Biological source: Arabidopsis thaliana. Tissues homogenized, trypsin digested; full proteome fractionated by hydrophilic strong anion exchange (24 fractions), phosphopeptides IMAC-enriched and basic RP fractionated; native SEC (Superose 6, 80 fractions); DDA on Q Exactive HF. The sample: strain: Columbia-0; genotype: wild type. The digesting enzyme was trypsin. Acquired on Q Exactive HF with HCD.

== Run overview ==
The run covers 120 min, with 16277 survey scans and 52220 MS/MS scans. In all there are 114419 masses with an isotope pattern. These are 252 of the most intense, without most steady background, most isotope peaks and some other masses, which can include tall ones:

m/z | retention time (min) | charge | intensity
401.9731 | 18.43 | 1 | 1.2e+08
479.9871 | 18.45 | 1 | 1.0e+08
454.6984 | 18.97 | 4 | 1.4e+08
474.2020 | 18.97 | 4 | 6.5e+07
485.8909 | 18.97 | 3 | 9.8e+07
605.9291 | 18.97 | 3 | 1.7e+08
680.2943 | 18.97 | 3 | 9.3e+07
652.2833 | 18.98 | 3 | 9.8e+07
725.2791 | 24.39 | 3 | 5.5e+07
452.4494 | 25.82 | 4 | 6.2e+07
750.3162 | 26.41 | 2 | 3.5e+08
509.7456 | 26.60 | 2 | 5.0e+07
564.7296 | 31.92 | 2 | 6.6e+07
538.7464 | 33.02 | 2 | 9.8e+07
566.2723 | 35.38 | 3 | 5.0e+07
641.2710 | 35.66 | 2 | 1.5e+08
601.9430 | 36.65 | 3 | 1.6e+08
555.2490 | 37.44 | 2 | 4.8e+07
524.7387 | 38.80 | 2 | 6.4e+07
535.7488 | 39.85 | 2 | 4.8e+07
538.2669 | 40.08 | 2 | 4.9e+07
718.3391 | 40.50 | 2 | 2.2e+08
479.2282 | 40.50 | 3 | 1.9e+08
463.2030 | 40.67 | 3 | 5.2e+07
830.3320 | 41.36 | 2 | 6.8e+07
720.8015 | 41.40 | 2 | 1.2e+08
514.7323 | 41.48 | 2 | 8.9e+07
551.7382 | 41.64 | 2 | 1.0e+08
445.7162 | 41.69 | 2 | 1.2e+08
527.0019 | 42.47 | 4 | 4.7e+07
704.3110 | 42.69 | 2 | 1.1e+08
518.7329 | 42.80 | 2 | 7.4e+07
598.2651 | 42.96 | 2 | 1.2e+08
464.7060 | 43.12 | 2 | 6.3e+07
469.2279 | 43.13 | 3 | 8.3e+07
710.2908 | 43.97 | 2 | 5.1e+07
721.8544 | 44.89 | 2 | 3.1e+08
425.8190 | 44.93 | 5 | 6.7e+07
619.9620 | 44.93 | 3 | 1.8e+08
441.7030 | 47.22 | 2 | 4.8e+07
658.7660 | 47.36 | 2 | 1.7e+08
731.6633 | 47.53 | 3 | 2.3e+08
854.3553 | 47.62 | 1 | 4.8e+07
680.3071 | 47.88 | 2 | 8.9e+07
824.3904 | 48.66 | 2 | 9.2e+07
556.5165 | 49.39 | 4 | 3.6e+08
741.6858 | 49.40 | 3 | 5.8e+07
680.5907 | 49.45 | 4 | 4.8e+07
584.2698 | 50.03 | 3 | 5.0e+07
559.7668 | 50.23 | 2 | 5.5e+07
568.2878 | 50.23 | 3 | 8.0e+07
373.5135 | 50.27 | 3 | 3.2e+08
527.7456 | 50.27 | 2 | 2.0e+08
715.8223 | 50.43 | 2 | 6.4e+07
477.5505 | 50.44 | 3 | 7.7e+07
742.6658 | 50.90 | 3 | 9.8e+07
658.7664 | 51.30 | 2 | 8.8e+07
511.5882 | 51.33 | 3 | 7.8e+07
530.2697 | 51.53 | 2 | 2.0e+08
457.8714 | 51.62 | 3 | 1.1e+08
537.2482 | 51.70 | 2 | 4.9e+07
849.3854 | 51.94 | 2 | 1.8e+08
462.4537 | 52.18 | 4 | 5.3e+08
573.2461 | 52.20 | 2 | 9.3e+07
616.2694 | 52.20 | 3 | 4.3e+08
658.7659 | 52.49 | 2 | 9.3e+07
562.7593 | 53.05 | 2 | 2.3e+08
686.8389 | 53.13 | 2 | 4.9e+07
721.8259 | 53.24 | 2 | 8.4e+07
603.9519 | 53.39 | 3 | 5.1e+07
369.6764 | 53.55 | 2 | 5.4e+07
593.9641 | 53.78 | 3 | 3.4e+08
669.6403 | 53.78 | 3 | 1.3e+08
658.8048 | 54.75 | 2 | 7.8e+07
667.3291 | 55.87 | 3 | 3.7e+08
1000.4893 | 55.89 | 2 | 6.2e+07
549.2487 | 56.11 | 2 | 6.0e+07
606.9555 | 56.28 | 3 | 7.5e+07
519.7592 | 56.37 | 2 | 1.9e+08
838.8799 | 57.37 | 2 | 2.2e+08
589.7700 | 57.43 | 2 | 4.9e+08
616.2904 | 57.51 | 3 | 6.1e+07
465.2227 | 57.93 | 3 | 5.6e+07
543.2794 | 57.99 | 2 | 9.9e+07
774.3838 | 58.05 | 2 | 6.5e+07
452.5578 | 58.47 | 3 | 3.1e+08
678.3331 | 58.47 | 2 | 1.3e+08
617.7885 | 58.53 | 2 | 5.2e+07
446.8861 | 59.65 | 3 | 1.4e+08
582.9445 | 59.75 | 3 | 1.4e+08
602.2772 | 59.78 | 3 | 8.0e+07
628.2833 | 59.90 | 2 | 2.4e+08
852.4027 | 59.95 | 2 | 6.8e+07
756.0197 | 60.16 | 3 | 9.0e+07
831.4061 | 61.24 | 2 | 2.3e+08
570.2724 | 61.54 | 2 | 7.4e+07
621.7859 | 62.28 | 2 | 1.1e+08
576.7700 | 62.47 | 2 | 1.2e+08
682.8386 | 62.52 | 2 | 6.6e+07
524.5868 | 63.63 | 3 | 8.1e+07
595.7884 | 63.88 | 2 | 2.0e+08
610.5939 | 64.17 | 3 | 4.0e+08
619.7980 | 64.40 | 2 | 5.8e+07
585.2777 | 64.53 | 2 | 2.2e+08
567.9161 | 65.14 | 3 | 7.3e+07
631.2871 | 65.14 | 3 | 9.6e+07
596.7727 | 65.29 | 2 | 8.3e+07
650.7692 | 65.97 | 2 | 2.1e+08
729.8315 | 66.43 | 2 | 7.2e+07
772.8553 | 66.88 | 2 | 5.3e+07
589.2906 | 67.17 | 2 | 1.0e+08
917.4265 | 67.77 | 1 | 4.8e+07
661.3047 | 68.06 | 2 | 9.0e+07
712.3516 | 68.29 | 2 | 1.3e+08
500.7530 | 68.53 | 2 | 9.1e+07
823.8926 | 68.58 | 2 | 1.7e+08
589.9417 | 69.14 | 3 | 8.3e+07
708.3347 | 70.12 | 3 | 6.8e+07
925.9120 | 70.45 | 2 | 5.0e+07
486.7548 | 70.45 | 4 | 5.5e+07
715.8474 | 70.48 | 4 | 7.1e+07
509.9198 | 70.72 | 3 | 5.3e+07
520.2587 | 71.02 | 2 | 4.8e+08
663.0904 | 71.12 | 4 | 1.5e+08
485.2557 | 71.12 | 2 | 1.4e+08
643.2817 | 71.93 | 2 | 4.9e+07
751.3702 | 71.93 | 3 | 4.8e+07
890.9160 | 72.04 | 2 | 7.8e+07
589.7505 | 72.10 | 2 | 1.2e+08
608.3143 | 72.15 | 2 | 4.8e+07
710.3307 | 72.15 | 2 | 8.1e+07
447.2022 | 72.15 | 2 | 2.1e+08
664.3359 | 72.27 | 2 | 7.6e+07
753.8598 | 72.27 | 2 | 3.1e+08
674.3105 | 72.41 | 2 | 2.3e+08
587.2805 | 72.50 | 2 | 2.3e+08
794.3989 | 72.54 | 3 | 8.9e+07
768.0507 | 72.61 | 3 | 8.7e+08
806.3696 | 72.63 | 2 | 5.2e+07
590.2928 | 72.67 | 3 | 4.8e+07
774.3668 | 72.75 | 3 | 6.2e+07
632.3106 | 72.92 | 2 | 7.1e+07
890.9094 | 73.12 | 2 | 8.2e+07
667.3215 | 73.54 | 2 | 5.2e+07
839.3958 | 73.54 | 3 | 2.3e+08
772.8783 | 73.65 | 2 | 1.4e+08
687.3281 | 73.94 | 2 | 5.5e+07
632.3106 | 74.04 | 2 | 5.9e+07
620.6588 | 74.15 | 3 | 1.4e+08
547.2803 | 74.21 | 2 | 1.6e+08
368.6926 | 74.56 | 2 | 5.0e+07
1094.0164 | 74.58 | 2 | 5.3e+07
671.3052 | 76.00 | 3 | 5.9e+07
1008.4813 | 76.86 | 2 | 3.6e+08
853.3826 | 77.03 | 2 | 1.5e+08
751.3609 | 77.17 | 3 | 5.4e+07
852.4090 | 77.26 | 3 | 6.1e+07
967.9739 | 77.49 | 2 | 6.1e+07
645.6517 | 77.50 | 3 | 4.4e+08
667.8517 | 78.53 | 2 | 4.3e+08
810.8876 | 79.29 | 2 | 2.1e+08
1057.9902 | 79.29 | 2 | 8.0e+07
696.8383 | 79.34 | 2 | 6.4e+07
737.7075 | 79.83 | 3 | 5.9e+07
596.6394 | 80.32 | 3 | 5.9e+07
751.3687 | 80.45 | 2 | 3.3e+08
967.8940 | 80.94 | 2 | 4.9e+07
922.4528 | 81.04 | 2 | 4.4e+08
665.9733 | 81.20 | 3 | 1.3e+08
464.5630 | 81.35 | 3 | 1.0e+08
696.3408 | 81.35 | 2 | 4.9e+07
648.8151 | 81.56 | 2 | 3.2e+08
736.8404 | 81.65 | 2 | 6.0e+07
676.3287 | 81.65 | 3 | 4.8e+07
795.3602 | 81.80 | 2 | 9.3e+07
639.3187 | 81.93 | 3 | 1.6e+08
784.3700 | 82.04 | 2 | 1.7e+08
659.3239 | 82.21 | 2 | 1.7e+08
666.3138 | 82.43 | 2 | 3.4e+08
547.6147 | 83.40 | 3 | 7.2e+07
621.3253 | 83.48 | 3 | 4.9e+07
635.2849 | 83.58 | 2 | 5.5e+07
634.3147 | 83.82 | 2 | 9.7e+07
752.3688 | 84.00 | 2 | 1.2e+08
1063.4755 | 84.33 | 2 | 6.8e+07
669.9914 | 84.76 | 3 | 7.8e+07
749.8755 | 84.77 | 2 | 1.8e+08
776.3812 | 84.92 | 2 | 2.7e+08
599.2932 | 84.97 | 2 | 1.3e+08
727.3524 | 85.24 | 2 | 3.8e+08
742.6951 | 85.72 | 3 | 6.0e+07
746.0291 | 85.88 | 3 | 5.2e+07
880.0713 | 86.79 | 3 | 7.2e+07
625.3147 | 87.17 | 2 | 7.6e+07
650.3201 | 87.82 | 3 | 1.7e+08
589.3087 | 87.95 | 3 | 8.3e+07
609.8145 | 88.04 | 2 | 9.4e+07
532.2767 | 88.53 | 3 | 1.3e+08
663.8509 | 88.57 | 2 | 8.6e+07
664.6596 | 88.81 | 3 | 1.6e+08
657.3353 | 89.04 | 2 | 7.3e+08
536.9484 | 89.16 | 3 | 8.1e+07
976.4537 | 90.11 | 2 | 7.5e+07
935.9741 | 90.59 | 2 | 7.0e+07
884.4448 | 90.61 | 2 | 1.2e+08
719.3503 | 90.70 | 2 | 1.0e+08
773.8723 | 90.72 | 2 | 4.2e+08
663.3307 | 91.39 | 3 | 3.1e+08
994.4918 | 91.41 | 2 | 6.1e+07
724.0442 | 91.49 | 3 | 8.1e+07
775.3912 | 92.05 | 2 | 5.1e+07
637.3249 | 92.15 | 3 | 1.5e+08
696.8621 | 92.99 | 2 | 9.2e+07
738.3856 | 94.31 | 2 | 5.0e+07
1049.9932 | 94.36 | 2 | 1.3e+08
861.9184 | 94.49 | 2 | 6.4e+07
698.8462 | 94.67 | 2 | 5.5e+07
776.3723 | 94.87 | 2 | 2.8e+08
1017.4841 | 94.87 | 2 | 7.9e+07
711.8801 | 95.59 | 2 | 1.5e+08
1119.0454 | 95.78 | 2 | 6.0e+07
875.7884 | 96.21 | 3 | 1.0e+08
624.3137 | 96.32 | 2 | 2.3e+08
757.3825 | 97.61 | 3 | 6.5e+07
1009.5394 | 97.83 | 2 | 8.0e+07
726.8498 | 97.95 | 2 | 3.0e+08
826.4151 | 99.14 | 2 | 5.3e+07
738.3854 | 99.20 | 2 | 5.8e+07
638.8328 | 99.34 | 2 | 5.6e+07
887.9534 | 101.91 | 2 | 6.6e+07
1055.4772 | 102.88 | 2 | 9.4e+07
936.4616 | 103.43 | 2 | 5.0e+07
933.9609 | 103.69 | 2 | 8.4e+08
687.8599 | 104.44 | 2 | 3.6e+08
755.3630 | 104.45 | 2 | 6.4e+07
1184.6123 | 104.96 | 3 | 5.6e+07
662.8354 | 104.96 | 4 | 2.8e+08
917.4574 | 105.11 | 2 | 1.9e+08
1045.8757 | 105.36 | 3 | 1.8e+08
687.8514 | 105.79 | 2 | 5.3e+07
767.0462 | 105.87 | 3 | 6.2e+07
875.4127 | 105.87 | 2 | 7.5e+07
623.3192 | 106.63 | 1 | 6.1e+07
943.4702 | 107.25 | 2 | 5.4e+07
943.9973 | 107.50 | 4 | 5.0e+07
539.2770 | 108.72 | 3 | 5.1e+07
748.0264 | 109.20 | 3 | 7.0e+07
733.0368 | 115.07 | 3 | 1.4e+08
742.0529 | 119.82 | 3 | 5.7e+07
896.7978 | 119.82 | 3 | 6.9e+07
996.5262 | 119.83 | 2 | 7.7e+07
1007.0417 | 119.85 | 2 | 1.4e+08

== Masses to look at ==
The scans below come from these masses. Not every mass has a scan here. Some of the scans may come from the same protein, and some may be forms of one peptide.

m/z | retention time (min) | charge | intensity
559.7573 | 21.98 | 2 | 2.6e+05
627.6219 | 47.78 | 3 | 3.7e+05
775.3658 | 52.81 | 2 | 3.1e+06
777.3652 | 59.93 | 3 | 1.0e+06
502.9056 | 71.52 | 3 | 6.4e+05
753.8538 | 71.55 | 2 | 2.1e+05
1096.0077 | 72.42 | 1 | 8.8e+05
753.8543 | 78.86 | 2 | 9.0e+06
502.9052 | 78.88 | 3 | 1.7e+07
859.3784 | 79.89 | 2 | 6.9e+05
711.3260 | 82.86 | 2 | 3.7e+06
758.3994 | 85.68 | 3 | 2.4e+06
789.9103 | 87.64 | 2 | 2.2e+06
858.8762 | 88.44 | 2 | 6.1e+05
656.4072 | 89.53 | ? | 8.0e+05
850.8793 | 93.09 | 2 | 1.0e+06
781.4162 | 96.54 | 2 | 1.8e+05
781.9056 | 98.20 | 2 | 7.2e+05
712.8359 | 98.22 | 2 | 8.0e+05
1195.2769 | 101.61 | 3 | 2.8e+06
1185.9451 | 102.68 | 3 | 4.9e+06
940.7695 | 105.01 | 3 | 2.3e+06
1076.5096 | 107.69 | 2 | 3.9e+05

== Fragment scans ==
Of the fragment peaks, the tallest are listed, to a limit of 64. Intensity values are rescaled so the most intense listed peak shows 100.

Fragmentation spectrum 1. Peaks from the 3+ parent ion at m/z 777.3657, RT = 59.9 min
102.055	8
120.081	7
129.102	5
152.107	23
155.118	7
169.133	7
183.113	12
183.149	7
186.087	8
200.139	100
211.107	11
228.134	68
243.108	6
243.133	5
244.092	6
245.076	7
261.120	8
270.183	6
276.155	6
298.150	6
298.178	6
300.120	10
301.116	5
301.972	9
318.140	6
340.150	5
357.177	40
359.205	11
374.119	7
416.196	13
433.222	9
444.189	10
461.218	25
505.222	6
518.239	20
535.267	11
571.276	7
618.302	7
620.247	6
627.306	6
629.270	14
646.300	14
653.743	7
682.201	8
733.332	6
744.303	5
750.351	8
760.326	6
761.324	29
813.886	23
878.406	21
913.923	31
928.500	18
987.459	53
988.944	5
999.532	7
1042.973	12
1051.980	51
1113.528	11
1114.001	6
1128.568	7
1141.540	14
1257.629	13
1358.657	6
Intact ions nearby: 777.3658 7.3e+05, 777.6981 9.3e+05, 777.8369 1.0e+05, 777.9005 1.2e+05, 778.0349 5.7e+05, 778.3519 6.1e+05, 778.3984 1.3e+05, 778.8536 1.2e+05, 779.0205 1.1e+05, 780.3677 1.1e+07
Best candidate: NLEFAEGSDDREVTFSKEEK
Match confidence: highly likely, 90%
Peak identities: a2 200.14, b2 228.13, y17^2 987.46, y18^2 1051.98, b3 357.18, y16^2 913.92, y14^2 813.89, y15^2 878.41, y18-18^2 1042.97, b2-17 211.11, immonium E 102.06, immonium F 120.08, y2 276.16, b3-17 340.15, internal-LE 243.13, y1-18 129.10

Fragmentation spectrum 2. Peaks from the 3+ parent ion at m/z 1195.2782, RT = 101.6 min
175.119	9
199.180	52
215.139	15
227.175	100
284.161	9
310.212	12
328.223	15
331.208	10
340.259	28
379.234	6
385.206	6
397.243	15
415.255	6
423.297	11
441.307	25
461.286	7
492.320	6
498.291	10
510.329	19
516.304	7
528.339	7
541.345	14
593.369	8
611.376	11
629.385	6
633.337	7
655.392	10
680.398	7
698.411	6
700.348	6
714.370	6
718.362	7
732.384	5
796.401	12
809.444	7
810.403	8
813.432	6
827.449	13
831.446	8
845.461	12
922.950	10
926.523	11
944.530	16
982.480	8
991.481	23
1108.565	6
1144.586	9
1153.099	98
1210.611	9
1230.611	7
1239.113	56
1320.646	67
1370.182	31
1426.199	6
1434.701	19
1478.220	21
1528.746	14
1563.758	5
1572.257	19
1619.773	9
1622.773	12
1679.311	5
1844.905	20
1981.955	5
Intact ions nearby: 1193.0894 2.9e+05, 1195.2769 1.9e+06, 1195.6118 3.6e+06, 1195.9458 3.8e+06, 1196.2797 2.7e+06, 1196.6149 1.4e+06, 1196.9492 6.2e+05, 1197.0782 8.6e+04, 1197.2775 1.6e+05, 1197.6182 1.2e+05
Best candidate: ILLTSTSEVYGDPLIHPQPESYW[Dioxidation]GNVNPIGVR
Match confidence: more likely than not, 80%
Peak identities: b2 227.18, y20^2 1153.10, y23^2 1320.65, y22^2 1239.11, a2 199.18, y24^2 1370.18, b3 340.26, b4 441.31, y17^2 991.48, y26^2 1478.22, y16 1844.91, y28^2 1572.26, b5-18 510.33, y25^2 1434.70, b9 944.53, internal-LLT 328.22, internal-LT 215.14, y27^2 1528.75, y5 541.35, b8-18 827.45, y29^2 1622.77, internal-LLT-18 310.21, b8 845.46, b4-18 423.30, b9-18 926.52, b6-18 611.38, y6 655.39, y3 331.21, y16^2 922.95, y21^2 1210.61, y20-17^2 1144.59, y14 1619.77, y1 175.12, y17-18^2 982.48, internal-PLIH 461.29, b5 528.34, y22-17^2 1230.61, y25-17^2 1426.20, b7-18 698.41, internal-LLTS 415.26, b6 629.39, y30^2 1679.31, y28-17^2 1563.76, y17 1981.96

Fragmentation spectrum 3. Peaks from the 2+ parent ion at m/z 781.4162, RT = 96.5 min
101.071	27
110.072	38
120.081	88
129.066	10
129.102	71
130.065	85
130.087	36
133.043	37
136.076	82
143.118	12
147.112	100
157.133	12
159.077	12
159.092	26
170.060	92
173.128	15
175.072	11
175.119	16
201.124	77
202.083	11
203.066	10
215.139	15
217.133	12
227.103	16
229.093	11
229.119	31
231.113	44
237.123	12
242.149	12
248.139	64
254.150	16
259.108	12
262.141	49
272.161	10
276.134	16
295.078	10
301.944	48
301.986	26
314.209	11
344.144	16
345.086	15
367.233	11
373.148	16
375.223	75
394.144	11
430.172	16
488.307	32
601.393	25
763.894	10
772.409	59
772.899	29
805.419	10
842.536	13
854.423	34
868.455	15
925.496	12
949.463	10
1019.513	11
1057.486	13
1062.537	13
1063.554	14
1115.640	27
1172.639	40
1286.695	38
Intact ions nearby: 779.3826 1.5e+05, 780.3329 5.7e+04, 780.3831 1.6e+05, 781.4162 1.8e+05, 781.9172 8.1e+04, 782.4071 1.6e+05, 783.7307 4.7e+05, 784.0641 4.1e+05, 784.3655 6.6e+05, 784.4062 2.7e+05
Best candidate: QFNGGSELQLILDK
Match confidence: almost certain, 99%
Peak identities: y1 147.11, immonium F 120.08, internal-LD-28 201.12, y3 375.22, y1-18 129.10, a2 248.14, precursor-18^2 772.41, y2 262.14, y11 1172.64, y12 1286.70, y1-17 130.09, y4 488.31, internal-LD 229.12, precursor-17^2 772.90, y10 1115.64, a1 101.07, y5 601.39, b4-17 430.17, b2 276.13, b3-17 373.15, y7 842.54, b10-17 1057.49, b2-17 259.11, internal-LQ 242.15, internal-GGS 202.08, internal-NGG 229.09

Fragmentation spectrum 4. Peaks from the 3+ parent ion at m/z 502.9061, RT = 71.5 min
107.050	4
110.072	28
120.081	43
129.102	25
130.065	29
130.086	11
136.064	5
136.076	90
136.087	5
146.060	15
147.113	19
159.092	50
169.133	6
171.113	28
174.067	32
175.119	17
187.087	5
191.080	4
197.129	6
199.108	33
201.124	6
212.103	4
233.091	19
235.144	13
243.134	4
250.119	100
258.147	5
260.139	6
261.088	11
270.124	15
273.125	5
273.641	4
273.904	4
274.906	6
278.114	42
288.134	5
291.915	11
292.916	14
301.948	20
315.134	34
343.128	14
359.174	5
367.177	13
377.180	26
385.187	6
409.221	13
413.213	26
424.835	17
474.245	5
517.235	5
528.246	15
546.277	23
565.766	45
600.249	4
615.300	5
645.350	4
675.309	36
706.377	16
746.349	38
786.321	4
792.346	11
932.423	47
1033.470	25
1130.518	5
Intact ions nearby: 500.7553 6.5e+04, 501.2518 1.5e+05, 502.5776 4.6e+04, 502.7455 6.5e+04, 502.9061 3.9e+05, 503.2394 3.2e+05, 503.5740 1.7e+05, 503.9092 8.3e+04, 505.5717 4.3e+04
Best candidate: NYVPTWAFDHQ[Deamidated]K
Match confidence: almost certain, 98%
Peak identities: a2 250.12, immonium Y 136.08, immonium W 159.09, y7 932.42, y9^2 565.77, immonium F 120.08, b2 278.11, y6 746.35, y5 675.31, internal-PT 199.11, internal-PT-28 171.11, immonium H 110.07, y3 413.21, b3 377.18, y1-18 129.10, y8 1033.47, y1 147.11, internal-TW-18 270.12, y4 528.25, internal-PTW-18 367.18, y1-17 130.09, b2-17 261.09, internal-TW-28 260.14, internal-VP-28 169.13, internal-VP 197.13, internal-PTW 385.19, y8^2 517.24, y10^2 615.30, y9 1130.52, b3-18 359.17, internal-TW 288.13

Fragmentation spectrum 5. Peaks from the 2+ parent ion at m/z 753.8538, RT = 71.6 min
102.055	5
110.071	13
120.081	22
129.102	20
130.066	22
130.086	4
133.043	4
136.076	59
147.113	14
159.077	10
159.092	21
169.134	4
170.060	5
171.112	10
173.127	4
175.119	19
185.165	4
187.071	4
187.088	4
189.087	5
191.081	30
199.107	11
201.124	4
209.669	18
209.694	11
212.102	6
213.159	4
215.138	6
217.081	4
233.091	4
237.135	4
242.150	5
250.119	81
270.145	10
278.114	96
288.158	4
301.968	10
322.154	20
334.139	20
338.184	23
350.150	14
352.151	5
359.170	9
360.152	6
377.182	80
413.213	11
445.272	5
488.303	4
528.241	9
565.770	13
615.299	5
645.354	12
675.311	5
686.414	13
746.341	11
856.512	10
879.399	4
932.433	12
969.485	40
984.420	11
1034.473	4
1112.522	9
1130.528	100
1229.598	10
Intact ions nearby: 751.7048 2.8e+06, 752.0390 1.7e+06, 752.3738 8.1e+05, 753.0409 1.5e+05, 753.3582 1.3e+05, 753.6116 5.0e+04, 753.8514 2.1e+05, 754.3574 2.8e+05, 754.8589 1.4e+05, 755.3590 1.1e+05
The same neutral mass as scan 4, in a different charge state and at about the same time. The peaks in common include that scan's y3, y4, y5, y6, y7, y9, y9^2 and y10^2.
Best candidate: NYVPTWAFDHQ[Deamidated]K
Match confidence: almost certain, 98%
Peak identities: y9 1130.53, b2 278.11, a2 250.12, b3 377.18, immonium Y 136.08, immonium F 120.08, immonium W 159.09, y1-18 129.10, internal-AFD 334.14, y1 147.11, immonium H 110.07, y9^2 565.77, y7 932.43, y6 746.34, internal-PT 199.11, y3 413.21, internal-PT-28 171.11, y10 1229.60, y9-18 1112.52, y4 528.24, b3-18 359.17, b3-17 360.15, y5 675.31, y10^2 615.30, y1-17 130.09

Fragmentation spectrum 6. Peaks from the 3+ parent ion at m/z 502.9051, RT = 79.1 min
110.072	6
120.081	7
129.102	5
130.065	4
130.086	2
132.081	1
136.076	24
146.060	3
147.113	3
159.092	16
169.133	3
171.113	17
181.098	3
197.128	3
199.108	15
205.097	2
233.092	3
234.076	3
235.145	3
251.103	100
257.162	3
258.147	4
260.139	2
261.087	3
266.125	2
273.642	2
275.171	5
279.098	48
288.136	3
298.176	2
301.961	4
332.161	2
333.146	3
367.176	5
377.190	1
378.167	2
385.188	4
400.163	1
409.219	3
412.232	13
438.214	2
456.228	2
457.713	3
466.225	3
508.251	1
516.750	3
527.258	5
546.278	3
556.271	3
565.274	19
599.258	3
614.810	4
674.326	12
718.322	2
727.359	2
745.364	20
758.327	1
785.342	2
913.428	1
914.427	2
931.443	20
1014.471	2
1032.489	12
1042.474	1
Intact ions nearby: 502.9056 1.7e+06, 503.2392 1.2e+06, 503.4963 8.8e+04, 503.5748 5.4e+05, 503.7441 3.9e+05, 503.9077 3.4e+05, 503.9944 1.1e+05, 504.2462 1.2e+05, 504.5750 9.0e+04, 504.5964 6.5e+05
Best candidate: N[Deamidated]YVPTWAFDHQK
Match confidence: almost certain, 98%
Peak identities: a2 251.10, b2 279.10, immonium Y 136.08, y6 745.36, y7 931.44, y9^2 565.27, internal-PT-28 171.11, immonium W 159.09, internal-PT 199.11, y3 412.23, y5 674.33, y8 1032.49, immonium F 120.08, immonium H 110.07, y1-18 129.10, y2 275.17, y4 527.26, internal-PTW-18 367.18, y10^2 614.81, internal-PTW 385.19, y2-17 258.15, internal-TW 288.14, y2-18 257.16, y7^2 466.23, y9-18^2 556.27, internal-PT-18 181.10, y1 147.11, internal-VP-28 169.13, internal-VP 197.13, y8^2 516.75, b2-18 261.09, y7-17^2 457.71, internal-PTWA 456.23, internal-TW-28 260.14, b3 378.17, y1-17 130.09, internal-HQ 266.13, internal-VPT 298.18, y6-18 727.36, y8-18 1014.47, internal-PTWAFD 718.32, internal-FDH 400.16, y7-18 913.43

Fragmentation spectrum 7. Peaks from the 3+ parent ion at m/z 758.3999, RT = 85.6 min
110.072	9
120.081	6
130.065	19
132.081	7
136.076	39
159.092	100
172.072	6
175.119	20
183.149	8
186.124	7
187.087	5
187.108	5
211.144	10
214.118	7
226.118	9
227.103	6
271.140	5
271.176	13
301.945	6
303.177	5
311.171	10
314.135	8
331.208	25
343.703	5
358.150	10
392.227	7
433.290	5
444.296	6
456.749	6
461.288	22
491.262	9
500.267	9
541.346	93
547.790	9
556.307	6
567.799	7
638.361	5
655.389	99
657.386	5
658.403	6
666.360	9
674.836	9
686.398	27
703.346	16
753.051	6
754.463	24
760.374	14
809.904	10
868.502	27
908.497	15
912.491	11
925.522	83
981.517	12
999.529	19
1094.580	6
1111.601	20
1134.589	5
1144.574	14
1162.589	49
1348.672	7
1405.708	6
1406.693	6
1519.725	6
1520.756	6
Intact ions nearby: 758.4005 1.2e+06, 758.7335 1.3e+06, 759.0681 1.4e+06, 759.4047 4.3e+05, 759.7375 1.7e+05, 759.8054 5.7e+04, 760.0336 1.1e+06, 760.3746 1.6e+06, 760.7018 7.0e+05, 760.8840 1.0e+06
Best candidate: PLIHPQPESYWGNVNPIGVR
Match confidence: almost certain, 99%
Peak identities: immonium W 159.09, y6 655.39, y5 541.35, y9 925.52, b10 1162.59, immonium Y 136.08, y8 868.50, b6 686.40, y3 331.21, y7 754.46, b4 461.29, y10 1111.60, y1 175.12, b9 999.53, b12^2 703.35, y9-17 908.50, b10-18 1144.57, b13^2 760.37, y5^2 271.18, b9-18 981.52, b8 912.49, b2 211.14, internal-VNP 311.17, b14^2 809.90, internal-WGN 358.15, immonium H 110.07, b9-18^2 491.26, b11^2 674.84, internal-PQ 226.12, b9^2 500.27, y10-17^2 547.79, internal-PES 314.14, a2 183.15, b11 1348.67, b7^2 392.23, internal-NV-28 186.12, internal-NV 214.12, y10^2 556.31, y4 444.30, internal-GN 172.07, b8^2 456.75, b12 1405.71, y10-17 1094.58, b13 1519.73, a6 658.40, internal-PE 227.10, a4 433.29, internal-GNV 271.14, b6^2 343.70, y6-17 638.36, a10 1134.59

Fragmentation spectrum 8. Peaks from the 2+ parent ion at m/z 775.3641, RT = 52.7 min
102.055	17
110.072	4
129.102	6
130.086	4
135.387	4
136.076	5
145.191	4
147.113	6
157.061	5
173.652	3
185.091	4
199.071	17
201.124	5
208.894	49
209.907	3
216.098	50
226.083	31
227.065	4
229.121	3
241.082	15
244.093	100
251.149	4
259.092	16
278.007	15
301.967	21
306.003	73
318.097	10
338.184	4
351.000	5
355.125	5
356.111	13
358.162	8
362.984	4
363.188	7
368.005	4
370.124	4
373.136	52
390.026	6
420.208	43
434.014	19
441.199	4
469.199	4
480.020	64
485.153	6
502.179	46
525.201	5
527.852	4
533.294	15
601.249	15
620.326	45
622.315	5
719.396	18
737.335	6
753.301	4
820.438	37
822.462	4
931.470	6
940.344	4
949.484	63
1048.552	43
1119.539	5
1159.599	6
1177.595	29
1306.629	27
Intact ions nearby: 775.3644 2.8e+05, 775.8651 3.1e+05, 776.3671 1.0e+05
Best candidate: NEEEVETVSIGSEK
Match confidence: almost certain, 99%
Peak identities: b2 244.09, y9 949.48, b3 373.14, a2 216.10, b4 502.18, y6 620.33, y10 1048.55, y4 420.21, y8 820.44, b2-18 226.08, y11 1177.60, y12 1306.63, y7 719.40, immonium E 102.06, internal-EE 259.09, b5 601.25, y5 533.29, internal-EE-18 241.08, b3-17 356.11, internal-EEV 358.16, y3 363.19, y1-18 129.10, y9-18 931.47, y1 147.11, y11-18 1159.60, b4-17 485.15, internal-TV 201.12, b3-18 355.13, b2-17 227.07, y1-17 130.09, internal-EV 229.12

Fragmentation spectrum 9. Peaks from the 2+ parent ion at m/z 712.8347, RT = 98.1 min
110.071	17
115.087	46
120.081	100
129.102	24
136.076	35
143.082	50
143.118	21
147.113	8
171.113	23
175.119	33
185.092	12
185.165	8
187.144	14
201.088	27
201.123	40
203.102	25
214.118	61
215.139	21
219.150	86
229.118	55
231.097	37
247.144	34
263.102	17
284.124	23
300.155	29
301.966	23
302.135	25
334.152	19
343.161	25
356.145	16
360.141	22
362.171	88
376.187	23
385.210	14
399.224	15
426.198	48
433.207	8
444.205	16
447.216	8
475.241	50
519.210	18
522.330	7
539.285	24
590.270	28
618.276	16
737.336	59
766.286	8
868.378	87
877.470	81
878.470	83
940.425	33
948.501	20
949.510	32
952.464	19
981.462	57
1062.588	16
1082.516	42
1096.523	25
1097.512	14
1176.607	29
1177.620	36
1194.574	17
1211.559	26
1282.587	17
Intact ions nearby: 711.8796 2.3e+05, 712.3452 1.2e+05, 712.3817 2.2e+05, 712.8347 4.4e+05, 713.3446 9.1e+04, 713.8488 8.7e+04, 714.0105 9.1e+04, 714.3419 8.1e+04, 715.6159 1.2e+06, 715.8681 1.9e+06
Best candidate: [Carbamyl]-VAETLMFDYHR
Match confidence: highly likely, 90%
Peak identities: immonium F 120.08, y6 868.38, b2 214.12, y5 737.34, y7 981.46, b1 143.08, y3 475.24, b4-18 426.20, a1 115.09, y8 1082.52, internal-ET 231.10, immonium Y 136.08, y1 175.12, y4 590.27, internal-AE 201.09, y9 1211.56, internal-ET-28 203.10, internal-AET 302.14, b3 343.16, b5-18 539.29, internal-AET-18 284.12, internal-TL 215.14, y10 1282.59, immonium H 110.07, internal-FD 263.10, b4 444.21, internal-TL-28 187.14

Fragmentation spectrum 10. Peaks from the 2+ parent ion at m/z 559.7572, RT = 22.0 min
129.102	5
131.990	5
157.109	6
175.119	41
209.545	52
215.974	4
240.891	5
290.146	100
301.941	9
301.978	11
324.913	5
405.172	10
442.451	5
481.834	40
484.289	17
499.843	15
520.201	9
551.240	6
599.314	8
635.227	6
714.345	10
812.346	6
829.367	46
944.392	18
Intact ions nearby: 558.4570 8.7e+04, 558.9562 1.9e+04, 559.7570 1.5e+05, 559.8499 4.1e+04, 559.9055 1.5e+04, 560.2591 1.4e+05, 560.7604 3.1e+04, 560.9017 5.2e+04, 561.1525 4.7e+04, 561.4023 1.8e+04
Best candidate: RIVDDDDDR
Match confidence: almost certain, 99%
Peak identities: y2 290.15, b7 829.37, y1 175.12, b8 944.39, b4 484.29, b6 714.35, y3 405.17, y4 520.20, b5 599.31, y1-18 157.11, b7-17 812.35, precursor-17^2 551.24, y5 635.23

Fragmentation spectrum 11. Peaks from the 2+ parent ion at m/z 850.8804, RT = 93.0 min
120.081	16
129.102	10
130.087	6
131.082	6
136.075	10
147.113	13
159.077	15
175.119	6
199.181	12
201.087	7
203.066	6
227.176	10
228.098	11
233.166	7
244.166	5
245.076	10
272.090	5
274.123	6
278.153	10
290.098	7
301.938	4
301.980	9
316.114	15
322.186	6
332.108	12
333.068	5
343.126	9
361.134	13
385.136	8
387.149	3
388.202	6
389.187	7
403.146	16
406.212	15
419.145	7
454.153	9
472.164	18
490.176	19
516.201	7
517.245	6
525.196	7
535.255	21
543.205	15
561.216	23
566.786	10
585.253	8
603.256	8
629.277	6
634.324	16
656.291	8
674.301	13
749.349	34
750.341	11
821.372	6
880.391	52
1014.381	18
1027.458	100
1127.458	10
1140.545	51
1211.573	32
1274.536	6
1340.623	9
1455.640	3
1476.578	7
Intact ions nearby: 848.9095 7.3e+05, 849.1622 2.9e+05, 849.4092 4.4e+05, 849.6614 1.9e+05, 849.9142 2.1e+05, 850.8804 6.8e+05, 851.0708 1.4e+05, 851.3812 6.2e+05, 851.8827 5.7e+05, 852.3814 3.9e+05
Best candidate: ASSDEALFMDVEQMK
Match confidence: almost certain, 99%
Peak identities: y8 1027.46, y7 880.39, y9 1140.55, y6 749.35, y10 1211.57, b6 561.22, y4 535.26, b5 490.18, b5-18 472.16, internal-SDEA 403.15, immonium F 120.08, y5 634.32, internal-DEA 316.11, b2 159.08, b6-18 543.21, y3 406.21, b7 674.30, b4 361.13, y1 147.11, internal-SDE 332.11, b3-18 228.10, internal-DE 245.08, y2 278.15, y1-18 129.10, b4-18 343.13, y11 1340.62, b7-18 656.29, internal-SSD 290.10, y3-17 389.19, internal-EA 201.09, internal-SD 203.07, a2 131.08, y1-17 130.09, y3-18 388.20, b8 821.37, y4-18 517.25, internal-SSD-18 272.09, y12 1455.64

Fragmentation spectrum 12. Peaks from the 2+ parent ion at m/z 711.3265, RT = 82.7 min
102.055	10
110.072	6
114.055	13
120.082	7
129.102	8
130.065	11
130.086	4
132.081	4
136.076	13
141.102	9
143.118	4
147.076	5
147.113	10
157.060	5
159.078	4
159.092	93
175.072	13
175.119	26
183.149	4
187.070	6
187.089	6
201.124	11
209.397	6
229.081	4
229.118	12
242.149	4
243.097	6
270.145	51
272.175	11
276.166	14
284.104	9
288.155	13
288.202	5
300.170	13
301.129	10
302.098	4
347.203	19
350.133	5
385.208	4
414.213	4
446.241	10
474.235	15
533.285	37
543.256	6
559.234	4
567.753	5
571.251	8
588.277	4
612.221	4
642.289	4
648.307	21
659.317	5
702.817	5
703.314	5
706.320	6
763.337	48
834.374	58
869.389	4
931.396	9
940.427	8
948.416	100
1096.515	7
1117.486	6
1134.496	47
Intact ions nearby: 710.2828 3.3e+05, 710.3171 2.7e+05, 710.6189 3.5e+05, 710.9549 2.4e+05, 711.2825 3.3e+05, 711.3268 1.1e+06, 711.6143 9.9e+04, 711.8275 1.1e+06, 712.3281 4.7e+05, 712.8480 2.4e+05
Best candidate: SSLWNADDWATR
Match confidence: highly likely, 95%
Peak identities: y8 948.42, immonium W 159.09, y7 834.37, b3-18 270.15, y6 763.34, y9 1134.50, y4 533.29, y1 175.12, y5 648.31, y3 347.20, b4 474.24, y2 276.17, internal-LW 300.17, b2 175.07, b3 288.16, internal-SL 201.12, internal-LW-28 272.18, internal-WN 301.13, a4 446.24, y8-17 931.40, b5-17 571.25, internal-AD 187.07, precursor-17^2 13C 703.31, y9^2 567.75, precursor-17^2 702.82, a2 147.08, b2-18 157.06, b6 659.32, b6-17 642.29, b5 588.28, internal-AD-28 159.08, internal-LWN 414.21, y9-17^2 559.23, internal-ADD 302.10

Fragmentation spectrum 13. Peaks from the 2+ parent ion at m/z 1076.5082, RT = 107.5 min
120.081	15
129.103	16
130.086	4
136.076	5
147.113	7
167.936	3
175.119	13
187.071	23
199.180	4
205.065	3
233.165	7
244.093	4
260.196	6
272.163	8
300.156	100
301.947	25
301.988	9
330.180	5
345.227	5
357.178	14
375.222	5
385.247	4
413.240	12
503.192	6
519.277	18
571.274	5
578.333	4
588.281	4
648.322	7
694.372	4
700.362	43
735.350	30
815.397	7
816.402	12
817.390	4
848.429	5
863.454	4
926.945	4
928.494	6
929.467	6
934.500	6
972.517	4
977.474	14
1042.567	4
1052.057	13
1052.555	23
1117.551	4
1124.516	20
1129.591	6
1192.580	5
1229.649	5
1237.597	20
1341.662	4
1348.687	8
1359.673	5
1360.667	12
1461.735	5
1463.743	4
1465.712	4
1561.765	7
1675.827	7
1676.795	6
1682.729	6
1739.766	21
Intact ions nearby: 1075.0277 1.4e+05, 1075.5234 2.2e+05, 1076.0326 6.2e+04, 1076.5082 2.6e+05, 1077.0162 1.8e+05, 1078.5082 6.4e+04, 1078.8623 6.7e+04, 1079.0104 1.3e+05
Best candidate: GELIGGC[Carbamidomethyl]DIIM[Oxidation]ELSESGDLK
Match confidence: almost certain, 99%
Peak identities: b3 300.16, y7 735.35, b2 187.07, y16 1739.77, y10 1124.52, y11 1237.60, y5 519.28, y1-18 129.10, y9 977.47, b4 413.24, a3 272.16, y6 648.32, y1 147.11, y2 260.20, y3 375.22, y8 848.43, a4 385.25, y17^2 926.95, y13 1465.71, y1-17 130.09

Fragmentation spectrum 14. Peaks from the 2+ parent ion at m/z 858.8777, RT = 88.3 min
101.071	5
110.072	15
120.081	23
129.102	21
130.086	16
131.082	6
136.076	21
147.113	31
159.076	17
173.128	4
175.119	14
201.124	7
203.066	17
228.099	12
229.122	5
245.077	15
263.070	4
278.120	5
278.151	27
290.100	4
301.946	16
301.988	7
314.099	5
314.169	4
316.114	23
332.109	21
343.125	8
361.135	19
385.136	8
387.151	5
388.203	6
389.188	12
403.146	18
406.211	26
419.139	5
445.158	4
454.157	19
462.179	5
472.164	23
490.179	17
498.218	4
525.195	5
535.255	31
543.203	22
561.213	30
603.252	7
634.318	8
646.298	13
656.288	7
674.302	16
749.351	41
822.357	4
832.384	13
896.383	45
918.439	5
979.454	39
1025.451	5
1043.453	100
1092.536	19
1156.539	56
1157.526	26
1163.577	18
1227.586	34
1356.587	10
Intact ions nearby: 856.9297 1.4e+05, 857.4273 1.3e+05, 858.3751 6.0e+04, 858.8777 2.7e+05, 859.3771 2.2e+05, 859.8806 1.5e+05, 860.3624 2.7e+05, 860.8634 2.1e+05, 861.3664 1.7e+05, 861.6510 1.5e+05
Relative to scan 11, this peptide measures about 15.99 Da heavier. Shared peaks include scan 11's b6, b7, y1, y2, y3, y4, y5 and y6. Moved by the same mass: scan 11's y7 to 896.38, y8 to 1043.45, y9 to 1156.54, y10 to 1227.59.
Best candidate: ASSDEALFM[Oxidation]DVEQMK
Match confidence: almost certain, 99%
Peak identities: y8 1043.45, y9 1156.54, y7 896.38, y6 749.35, y8-64 979.45, y10 1227.59, y4 535.26, y1 147.11, b6 561.21, y2 278.15, y3 406.21, immonium F 120.08, b5-18 472.16, internal-DEA 316.11, b6-18 543.20, internal-SDE 332.11, y1-18 129.10, y9-64 1092.54, b4 361.14, internal-SDEA 403.15, y10-64 1163.58, b5 490.18, internal-SD 203.07, b2 159.08, y1-17 130.09, b7 674.30, internal-DE 245.08, y7-64 832.38, y3-17 389.19, b3-18 228.10, b4-18 343.13, y5 634.32, b7-18 656.29, a2 131.08, y3-18 388.20, internal-SDE-18 314.10, y8-18 1025.45, internal-SSDE 419.14, immonium Q 101.07, a5 462.18, internal-M[Oxidation]D 263.07, internal-EAL 314.17, internal-SSD 290.10

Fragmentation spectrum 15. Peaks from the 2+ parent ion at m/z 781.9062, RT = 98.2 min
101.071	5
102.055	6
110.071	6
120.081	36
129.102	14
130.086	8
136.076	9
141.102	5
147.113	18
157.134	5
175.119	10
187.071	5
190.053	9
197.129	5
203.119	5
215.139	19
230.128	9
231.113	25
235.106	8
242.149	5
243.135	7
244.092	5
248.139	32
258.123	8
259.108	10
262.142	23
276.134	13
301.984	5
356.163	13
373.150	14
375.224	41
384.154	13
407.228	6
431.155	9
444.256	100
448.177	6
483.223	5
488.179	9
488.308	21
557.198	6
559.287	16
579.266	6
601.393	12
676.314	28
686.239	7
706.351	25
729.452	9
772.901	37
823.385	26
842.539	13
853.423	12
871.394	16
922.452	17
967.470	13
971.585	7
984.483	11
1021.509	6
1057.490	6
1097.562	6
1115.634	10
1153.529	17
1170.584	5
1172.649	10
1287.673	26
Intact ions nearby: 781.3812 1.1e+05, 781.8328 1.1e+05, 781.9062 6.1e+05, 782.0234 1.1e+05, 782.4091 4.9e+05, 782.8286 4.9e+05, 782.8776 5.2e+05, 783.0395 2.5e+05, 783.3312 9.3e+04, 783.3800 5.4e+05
Relative to scan 3, the neutral mass is about 0.98 Da heavier. The peaks in common include scan 3's y1, y2, y3, y4, y5, y7, y10 and y11. Moved by the same mass: scan 3's y12 to 1287.67.
Best candidate: QFN[Deamidated]GGSELQLILDK
Match confidence: almost certain, 99%
Peak identities: y3 375.22, precursor-18^2 772.90, immonium F 120.08, a2 248.14, y12 1287.67, y2 262.14, y4 488.31, internal-EL-28 215.14, y1 147.11, b3-18 373.15, y1-18 129.10, b2 276.13, y7 842.54, y5 601.39, b2-17 259.11, y11 1172.65, y10 1115.63, b4-17 431.16, y6 729.45, b5-17 488.18, b2-18 258.12, y1-17 130.09, y8 971.59, internal-EL 243.14, immonium E 102.06, b10-18 1057.49, a1 101.07, b11-18 1170.58, internal-LQ 242.15

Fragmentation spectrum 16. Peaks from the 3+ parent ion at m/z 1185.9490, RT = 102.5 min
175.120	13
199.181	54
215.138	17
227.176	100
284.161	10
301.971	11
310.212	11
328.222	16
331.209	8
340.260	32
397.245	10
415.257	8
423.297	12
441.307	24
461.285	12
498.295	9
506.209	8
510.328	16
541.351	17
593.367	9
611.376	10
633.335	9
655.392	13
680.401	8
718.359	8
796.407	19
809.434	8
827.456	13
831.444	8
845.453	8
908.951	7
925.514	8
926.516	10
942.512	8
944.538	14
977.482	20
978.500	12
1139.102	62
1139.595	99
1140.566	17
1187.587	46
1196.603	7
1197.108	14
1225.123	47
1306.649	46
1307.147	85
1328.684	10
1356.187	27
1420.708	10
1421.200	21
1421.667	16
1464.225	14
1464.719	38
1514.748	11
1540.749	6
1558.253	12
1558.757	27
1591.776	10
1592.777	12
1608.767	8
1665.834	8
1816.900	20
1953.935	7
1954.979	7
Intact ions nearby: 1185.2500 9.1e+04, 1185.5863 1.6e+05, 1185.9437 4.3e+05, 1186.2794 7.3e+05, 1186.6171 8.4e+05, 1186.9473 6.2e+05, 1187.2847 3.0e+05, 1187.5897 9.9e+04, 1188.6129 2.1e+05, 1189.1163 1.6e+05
Relative to scan 7, this peptide measures about 1282.65 Da heavier. Recurring here: that scan's y1, y3, y5, y6 and y9.
Best candidate: ILLTSTSEVYGDPLIHPQPESYW[Trp->Kynurenin]GNVNPIGVR
Match confidence: highly likely, 85%
Peak identities: b2 227.18, b21^2 1139.60, b23-18^2 1307.15, y20^2 1139.10, a2 199.18, y22^2 1225.12, y21-18^2 1187.59, y23^2 1306.65, y26^2 13C 1464.72, b3 340.26, y24^2 1356.19, y28^2 13C 1558.76, b4 441.31, y25^2 13C 1421.20, y16 1816.90, y17^2 977.48, y14^2 796.41, internal-LT 215.14, y5 541.35, internal-LLT 328.22, b5-18 510.33, y21^2 13C 1197.11, y26^2 1464.23, b9 944.54, b8-18 827.46, y1 175.12, y6 655.39, b4-18 423.30, internal-PLIH 461.29, y28^2 1558.25, y14 13C 1592.78, internal-LLT-18 310.21, y27^2 1514.75, y14 1591.78, y25^2 1420.71, b6-18 611.38, b9-18 926.52, y3 331.21, y9 925.51, y29^2 1608.77, b8 845.45, internal-LLTS 415.26, y16^2 908.95, y17 1953.94, y21^2 1196.60

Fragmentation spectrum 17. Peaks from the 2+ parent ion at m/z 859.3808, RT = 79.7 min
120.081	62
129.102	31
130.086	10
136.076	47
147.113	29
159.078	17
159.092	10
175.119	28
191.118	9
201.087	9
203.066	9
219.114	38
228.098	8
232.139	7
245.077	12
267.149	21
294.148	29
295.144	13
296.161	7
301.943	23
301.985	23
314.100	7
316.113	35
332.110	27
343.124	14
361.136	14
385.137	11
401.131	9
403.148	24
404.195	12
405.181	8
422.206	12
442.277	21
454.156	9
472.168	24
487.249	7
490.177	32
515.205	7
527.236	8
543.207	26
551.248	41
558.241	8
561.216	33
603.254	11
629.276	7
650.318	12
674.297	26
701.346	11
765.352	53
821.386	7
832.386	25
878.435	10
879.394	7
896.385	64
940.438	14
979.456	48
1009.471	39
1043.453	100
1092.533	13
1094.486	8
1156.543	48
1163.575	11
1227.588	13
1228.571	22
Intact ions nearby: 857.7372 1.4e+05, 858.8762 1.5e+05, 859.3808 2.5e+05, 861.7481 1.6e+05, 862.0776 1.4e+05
Best candidate: ASSDEALFMDVEQM[Oxidation]K picked at isotope +1
Match confidence: almost certain, 99%
Peak identities: y8 1043.45, y7 896.39, immonium F 120.08, y6 765.35, y9 1156.54, y8-64 979.46, y4 551.25, internal-DEA 316.11, b6 561.22, b5 490.18, y1-18 129.10, y2 294.15, y1 147.11, internal-SDE 332.11, b6-18 543.21, b7 674.30, y7-64 832.39, b5-18 472.17, internal-SDEA 403.15, b2 159.08, b4-18 343.12, b4 361.14, y10 1227.59, y9-64 1092.53, internal-DE 245.08, y5 650.32, y3 422.21, y3-18 404.20, y6-64 701.35, y10-64 1163.58, y1-17 130.09, internal-EA 201.09, internal-SD 203.07, b3-18 228.10, y3-17 405.18, internal-SDE-18 314.10, y4-64 487.25

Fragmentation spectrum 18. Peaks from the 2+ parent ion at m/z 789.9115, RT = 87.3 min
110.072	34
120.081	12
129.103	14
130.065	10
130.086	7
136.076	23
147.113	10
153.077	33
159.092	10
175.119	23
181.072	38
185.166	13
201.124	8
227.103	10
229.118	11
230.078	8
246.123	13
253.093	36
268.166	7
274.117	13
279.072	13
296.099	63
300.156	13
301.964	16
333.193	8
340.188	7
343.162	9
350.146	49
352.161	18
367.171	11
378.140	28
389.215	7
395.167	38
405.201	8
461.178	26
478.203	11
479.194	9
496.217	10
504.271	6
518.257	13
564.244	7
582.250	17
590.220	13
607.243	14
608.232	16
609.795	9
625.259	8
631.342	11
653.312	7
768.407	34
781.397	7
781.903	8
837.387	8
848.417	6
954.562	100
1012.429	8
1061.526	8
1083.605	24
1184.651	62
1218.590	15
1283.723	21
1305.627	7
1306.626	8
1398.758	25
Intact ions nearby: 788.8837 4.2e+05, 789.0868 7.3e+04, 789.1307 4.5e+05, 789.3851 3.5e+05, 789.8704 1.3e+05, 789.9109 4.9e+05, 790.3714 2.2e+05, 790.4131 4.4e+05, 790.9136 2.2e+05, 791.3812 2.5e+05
Best candidate: [Carbamyl]-HDVTEPLLIEVDR
Match confidence: highly likely, 90%
Peak identities: y8 954.56, b2 296.10, y10 1184.65, b3 395.17, b1 181.07, immonium H 110.07, a1 153.08, y12 1398.76, y9 1083.61, y1 175.12, y11 1283.72, b5-18 607.24, y4 518.26, internal-EV 229.12, a3 367.17, b4-18 478.20, y5 631.34, internal-EP 227.10, b4 496.22, b5 625.26, internal-VT 201.12, precursor-17^2 13C 781.90, internal-EPL 340.19, y3 389.22, precursor-17^2 781.40

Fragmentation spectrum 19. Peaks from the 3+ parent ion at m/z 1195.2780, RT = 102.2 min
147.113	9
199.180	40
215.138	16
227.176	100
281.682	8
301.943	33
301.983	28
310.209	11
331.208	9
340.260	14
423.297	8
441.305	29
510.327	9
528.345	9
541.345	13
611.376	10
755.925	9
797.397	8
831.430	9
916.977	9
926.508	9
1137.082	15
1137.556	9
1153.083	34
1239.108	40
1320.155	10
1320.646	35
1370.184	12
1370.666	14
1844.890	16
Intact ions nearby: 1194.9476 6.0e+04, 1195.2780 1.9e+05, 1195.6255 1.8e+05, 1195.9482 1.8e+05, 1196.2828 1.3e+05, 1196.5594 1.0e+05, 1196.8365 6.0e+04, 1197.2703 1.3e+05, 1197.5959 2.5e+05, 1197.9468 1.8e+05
Best candidate: ILLTSTSEVYGDPLIHPQPESYW[Dioxidation]GNVNPIGVR
Match confidence: less likely, 35%
Peak identities: b2 227.18, a2 199.18, y22^2 1239.11, y23^2 1320.65, y20^2 1153.08, b4 441.31, internal-LT 215.14, y16 1844.89, b3 340.26, y5 541.35, y24^2 1370.18, b6-18 611.38, b9-18 926.51, y3 331.21, b5-18 510.33, b5 528.35, b4-18 423.30

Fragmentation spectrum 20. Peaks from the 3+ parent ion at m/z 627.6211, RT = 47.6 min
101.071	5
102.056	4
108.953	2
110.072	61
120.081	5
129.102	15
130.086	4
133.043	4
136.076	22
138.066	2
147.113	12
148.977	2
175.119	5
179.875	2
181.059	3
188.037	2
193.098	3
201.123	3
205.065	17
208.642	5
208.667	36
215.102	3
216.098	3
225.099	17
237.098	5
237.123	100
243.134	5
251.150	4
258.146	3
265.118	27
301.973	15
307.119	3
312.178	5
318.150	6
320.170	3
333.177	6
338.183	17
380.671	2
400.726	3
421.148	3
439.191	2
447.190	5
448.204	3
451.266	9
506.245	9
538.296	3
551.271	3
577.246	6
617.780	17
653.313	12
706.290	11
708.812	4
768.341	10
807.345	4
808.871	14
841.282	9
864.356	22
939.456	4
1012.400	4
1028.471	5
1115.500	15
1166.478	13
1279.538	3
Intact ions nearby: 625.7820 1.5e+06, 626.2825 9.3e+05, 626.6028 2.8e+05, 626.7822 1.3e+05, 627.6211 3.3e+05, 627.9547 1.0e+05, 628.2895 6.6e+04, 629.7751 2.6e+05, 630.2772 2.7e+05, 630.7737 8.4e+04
Best candidate: TYLSHLSSQGTEEDGEK
Match confidence: almost certain, 99%
Peak identities: a2 237.12, immonium H 110.07, b2 265.12, y8 864.36, immonium Y 136.08, internal-SH 225.10, internal-LSH 338.18, y1-18 129.10, y15^2 808.87, y11 1166.48, y1 147.11, y6 706.29, internal-LSHL 451.27, y5 577.25, y3 333.18, immonium Q 101.07, y1-17 130.09, immonium E 102.06, y13^2 708.81, internal-HL 251.15, y2-18 258.15, internal-LSH-18 320.17, y4 448.20, internal-SQ 216.10, internal-LS 201.12

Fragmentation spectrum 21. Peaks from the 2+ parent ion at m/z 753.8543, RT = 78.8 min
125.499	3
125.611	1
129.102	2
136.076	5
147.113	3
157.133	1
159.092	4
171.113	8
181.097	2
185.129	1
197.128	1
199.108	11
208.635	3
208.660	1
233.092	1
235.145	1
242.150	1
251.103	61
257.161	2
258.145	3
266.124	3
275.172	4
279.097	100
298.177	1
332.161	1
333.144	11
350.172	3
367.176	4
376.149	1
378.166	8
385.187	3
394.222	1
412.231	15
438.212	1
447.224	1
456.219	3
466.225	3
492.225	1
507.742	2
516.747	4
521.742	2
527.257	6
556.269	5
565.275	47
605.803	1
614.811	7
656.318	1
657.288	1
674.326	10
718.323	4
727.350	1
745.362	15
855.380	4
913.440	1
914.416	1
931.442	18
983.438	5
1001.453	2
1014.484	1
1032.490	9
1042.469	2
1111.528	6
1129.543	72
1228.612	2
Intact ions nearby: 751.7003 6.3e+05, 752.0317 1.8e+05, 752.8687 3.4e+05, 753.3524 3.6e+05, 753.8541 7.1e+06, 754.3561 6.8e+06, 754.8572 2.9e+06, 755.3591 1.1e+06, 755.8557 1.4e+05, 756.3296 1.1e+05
Same neutral mass as scan 6, in a different charge state and at about the same time. Shared peaks include scan 6's y5, y6, y7, y7^2, y8, y8^2, y9^2 and y10^2.
Best candidate: N[Deamidated]YVPTWAFDHQK
Match confidence: almost certain, 98%
Peak identities: b2 279.10, y9 1129.54, a2 251.10, y9^2 565.28, y7 931.44, y3 412.23, y6 745.36, internal-PT 199.11, y5 674.33, y8 1032.49, b3 378.17, internal-PT-28 171.11, y10^2 614.81, y9-18 1111.53, y4 527.26, y9-18^2 556.27, immonium Y 136.08, immonium W 159.09, internal-PTW-18 367.18, internal-PTWAFD 718.32, y2 275.17, y8^2 516.75, internal-PTW 385.19, y7^2 466.23, a3 350.17, y2-17 258.15, y1 147.11, internal-HQ 266.12, y2-18 257.16, y10 1228.61, internal-PT-18 181.10, y8-18^2 507.74, y1-18 129.10, y7-18 913.44, y6-18 727.35, internal-VPT 298.18, y10-18^2 605.80, y8-18 1014.48, y5-18 656.32, y7-17 914.42, internal-VP 197.13, y3-18 394.22

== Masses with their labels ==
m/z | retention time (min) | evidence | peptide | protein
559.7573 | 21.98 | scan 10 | RIVDDDDDR | ASIL1
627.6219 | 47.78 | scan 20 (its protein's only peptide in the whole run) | TYLSHLSSQGTEEDGEK | PAT11 (rests on one peptide)
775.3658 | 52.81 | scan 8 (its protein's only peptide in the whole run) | NEEEVETVSIGSEK | INVA (rests on one peptide)
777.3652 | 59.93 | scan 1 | NLEFAEGSDDREVTFSKEEK | KEA2
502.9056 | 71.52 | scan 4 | NYVPTWAFDHQ[Deamidated]K | XTH4
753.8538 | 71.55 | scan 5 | NYVPTWAFDHQ[Deamidated]K | XTH4
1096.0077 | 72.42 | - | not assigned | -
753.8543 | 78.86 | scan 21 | N[Deamidated]YVPTWAFDHQK | XTH4
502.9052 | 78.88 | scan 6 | N[Deamidated]YVPTWAFDHQK | XTH4
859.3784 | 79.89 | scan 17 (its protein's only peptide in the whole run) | ASSDEALFMDVEQM[Oxidation]K picked at isotope +1 | At5g58730 (rests on one peptide)
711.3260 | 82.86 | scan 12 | SSLWNADDWATR | XTH4 (or a close relative)
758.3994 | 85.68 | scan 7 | PLIHPQPESYWGNVNPIGVR | UXS3 (or a close relative)
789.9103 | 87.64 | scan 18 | [Carbamyl]-HDVTEPLLIEVDR | UXS3
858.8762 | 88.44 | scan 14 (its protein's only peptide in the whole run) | ASSDEALFM[Oxidation]DVEQMK | At5g58730 (rests on one peptide)
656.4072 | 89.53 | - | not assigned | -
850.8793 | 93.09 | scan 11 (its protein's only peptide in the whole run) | ASSDEALFMDVEQMK | At5g58730 (rests on one peptide)
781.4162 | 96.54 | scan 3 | QFNGGSELQLILDK | XTH4
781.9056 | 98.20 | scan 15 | QFN[Deamidated]GGSELQLILDK | XTH4
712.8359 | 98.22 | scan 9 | [Carbamyl]-VAETLMFDYHR | UXS3 (or a close relative)
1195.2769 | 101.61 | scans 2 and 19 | ILLTSTSEVYGDPLIHPQPESYW[Dioxidation]GNVNPIGVR (uncertain) | UXS3 (or a close relative), if the peptide is right
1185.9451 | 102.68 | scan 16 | ILLTSTSEVYGDPLIHPQPESYW[Trp->Kynurenin]GNVNPIGVR | UXS3 (or a close relative)
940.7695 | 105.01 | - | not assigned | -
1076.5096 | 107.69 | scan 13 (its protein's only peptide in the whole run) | GELIGGC[Carbamidomethyl]DIIM[Oxidation]ELSESGDLK | GRXS17 (rests on one peptide)

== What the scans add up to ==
- Scans 3, 4, 5, 6, 12, 15 and 21: 3 peptides of Xyloglucan endotransglucosylase/hydrolase protein 4 (XTH4, Q39099). These scans cover residues 38-63 and 195-206 of its 296 residues. 1 of the peptides could also come from a close relative.
- Scans 7, 9, 16 and 18: 4 peptides of UDP-glucuronic acid decarboxylase 3 (UXS3, Q9FIE8). These scans cover residues 85-97, 139-170 and 179-189 of its 342 residues. 3 of the peptides could also come from a close relative. Scans 2 and 19 may belong here too.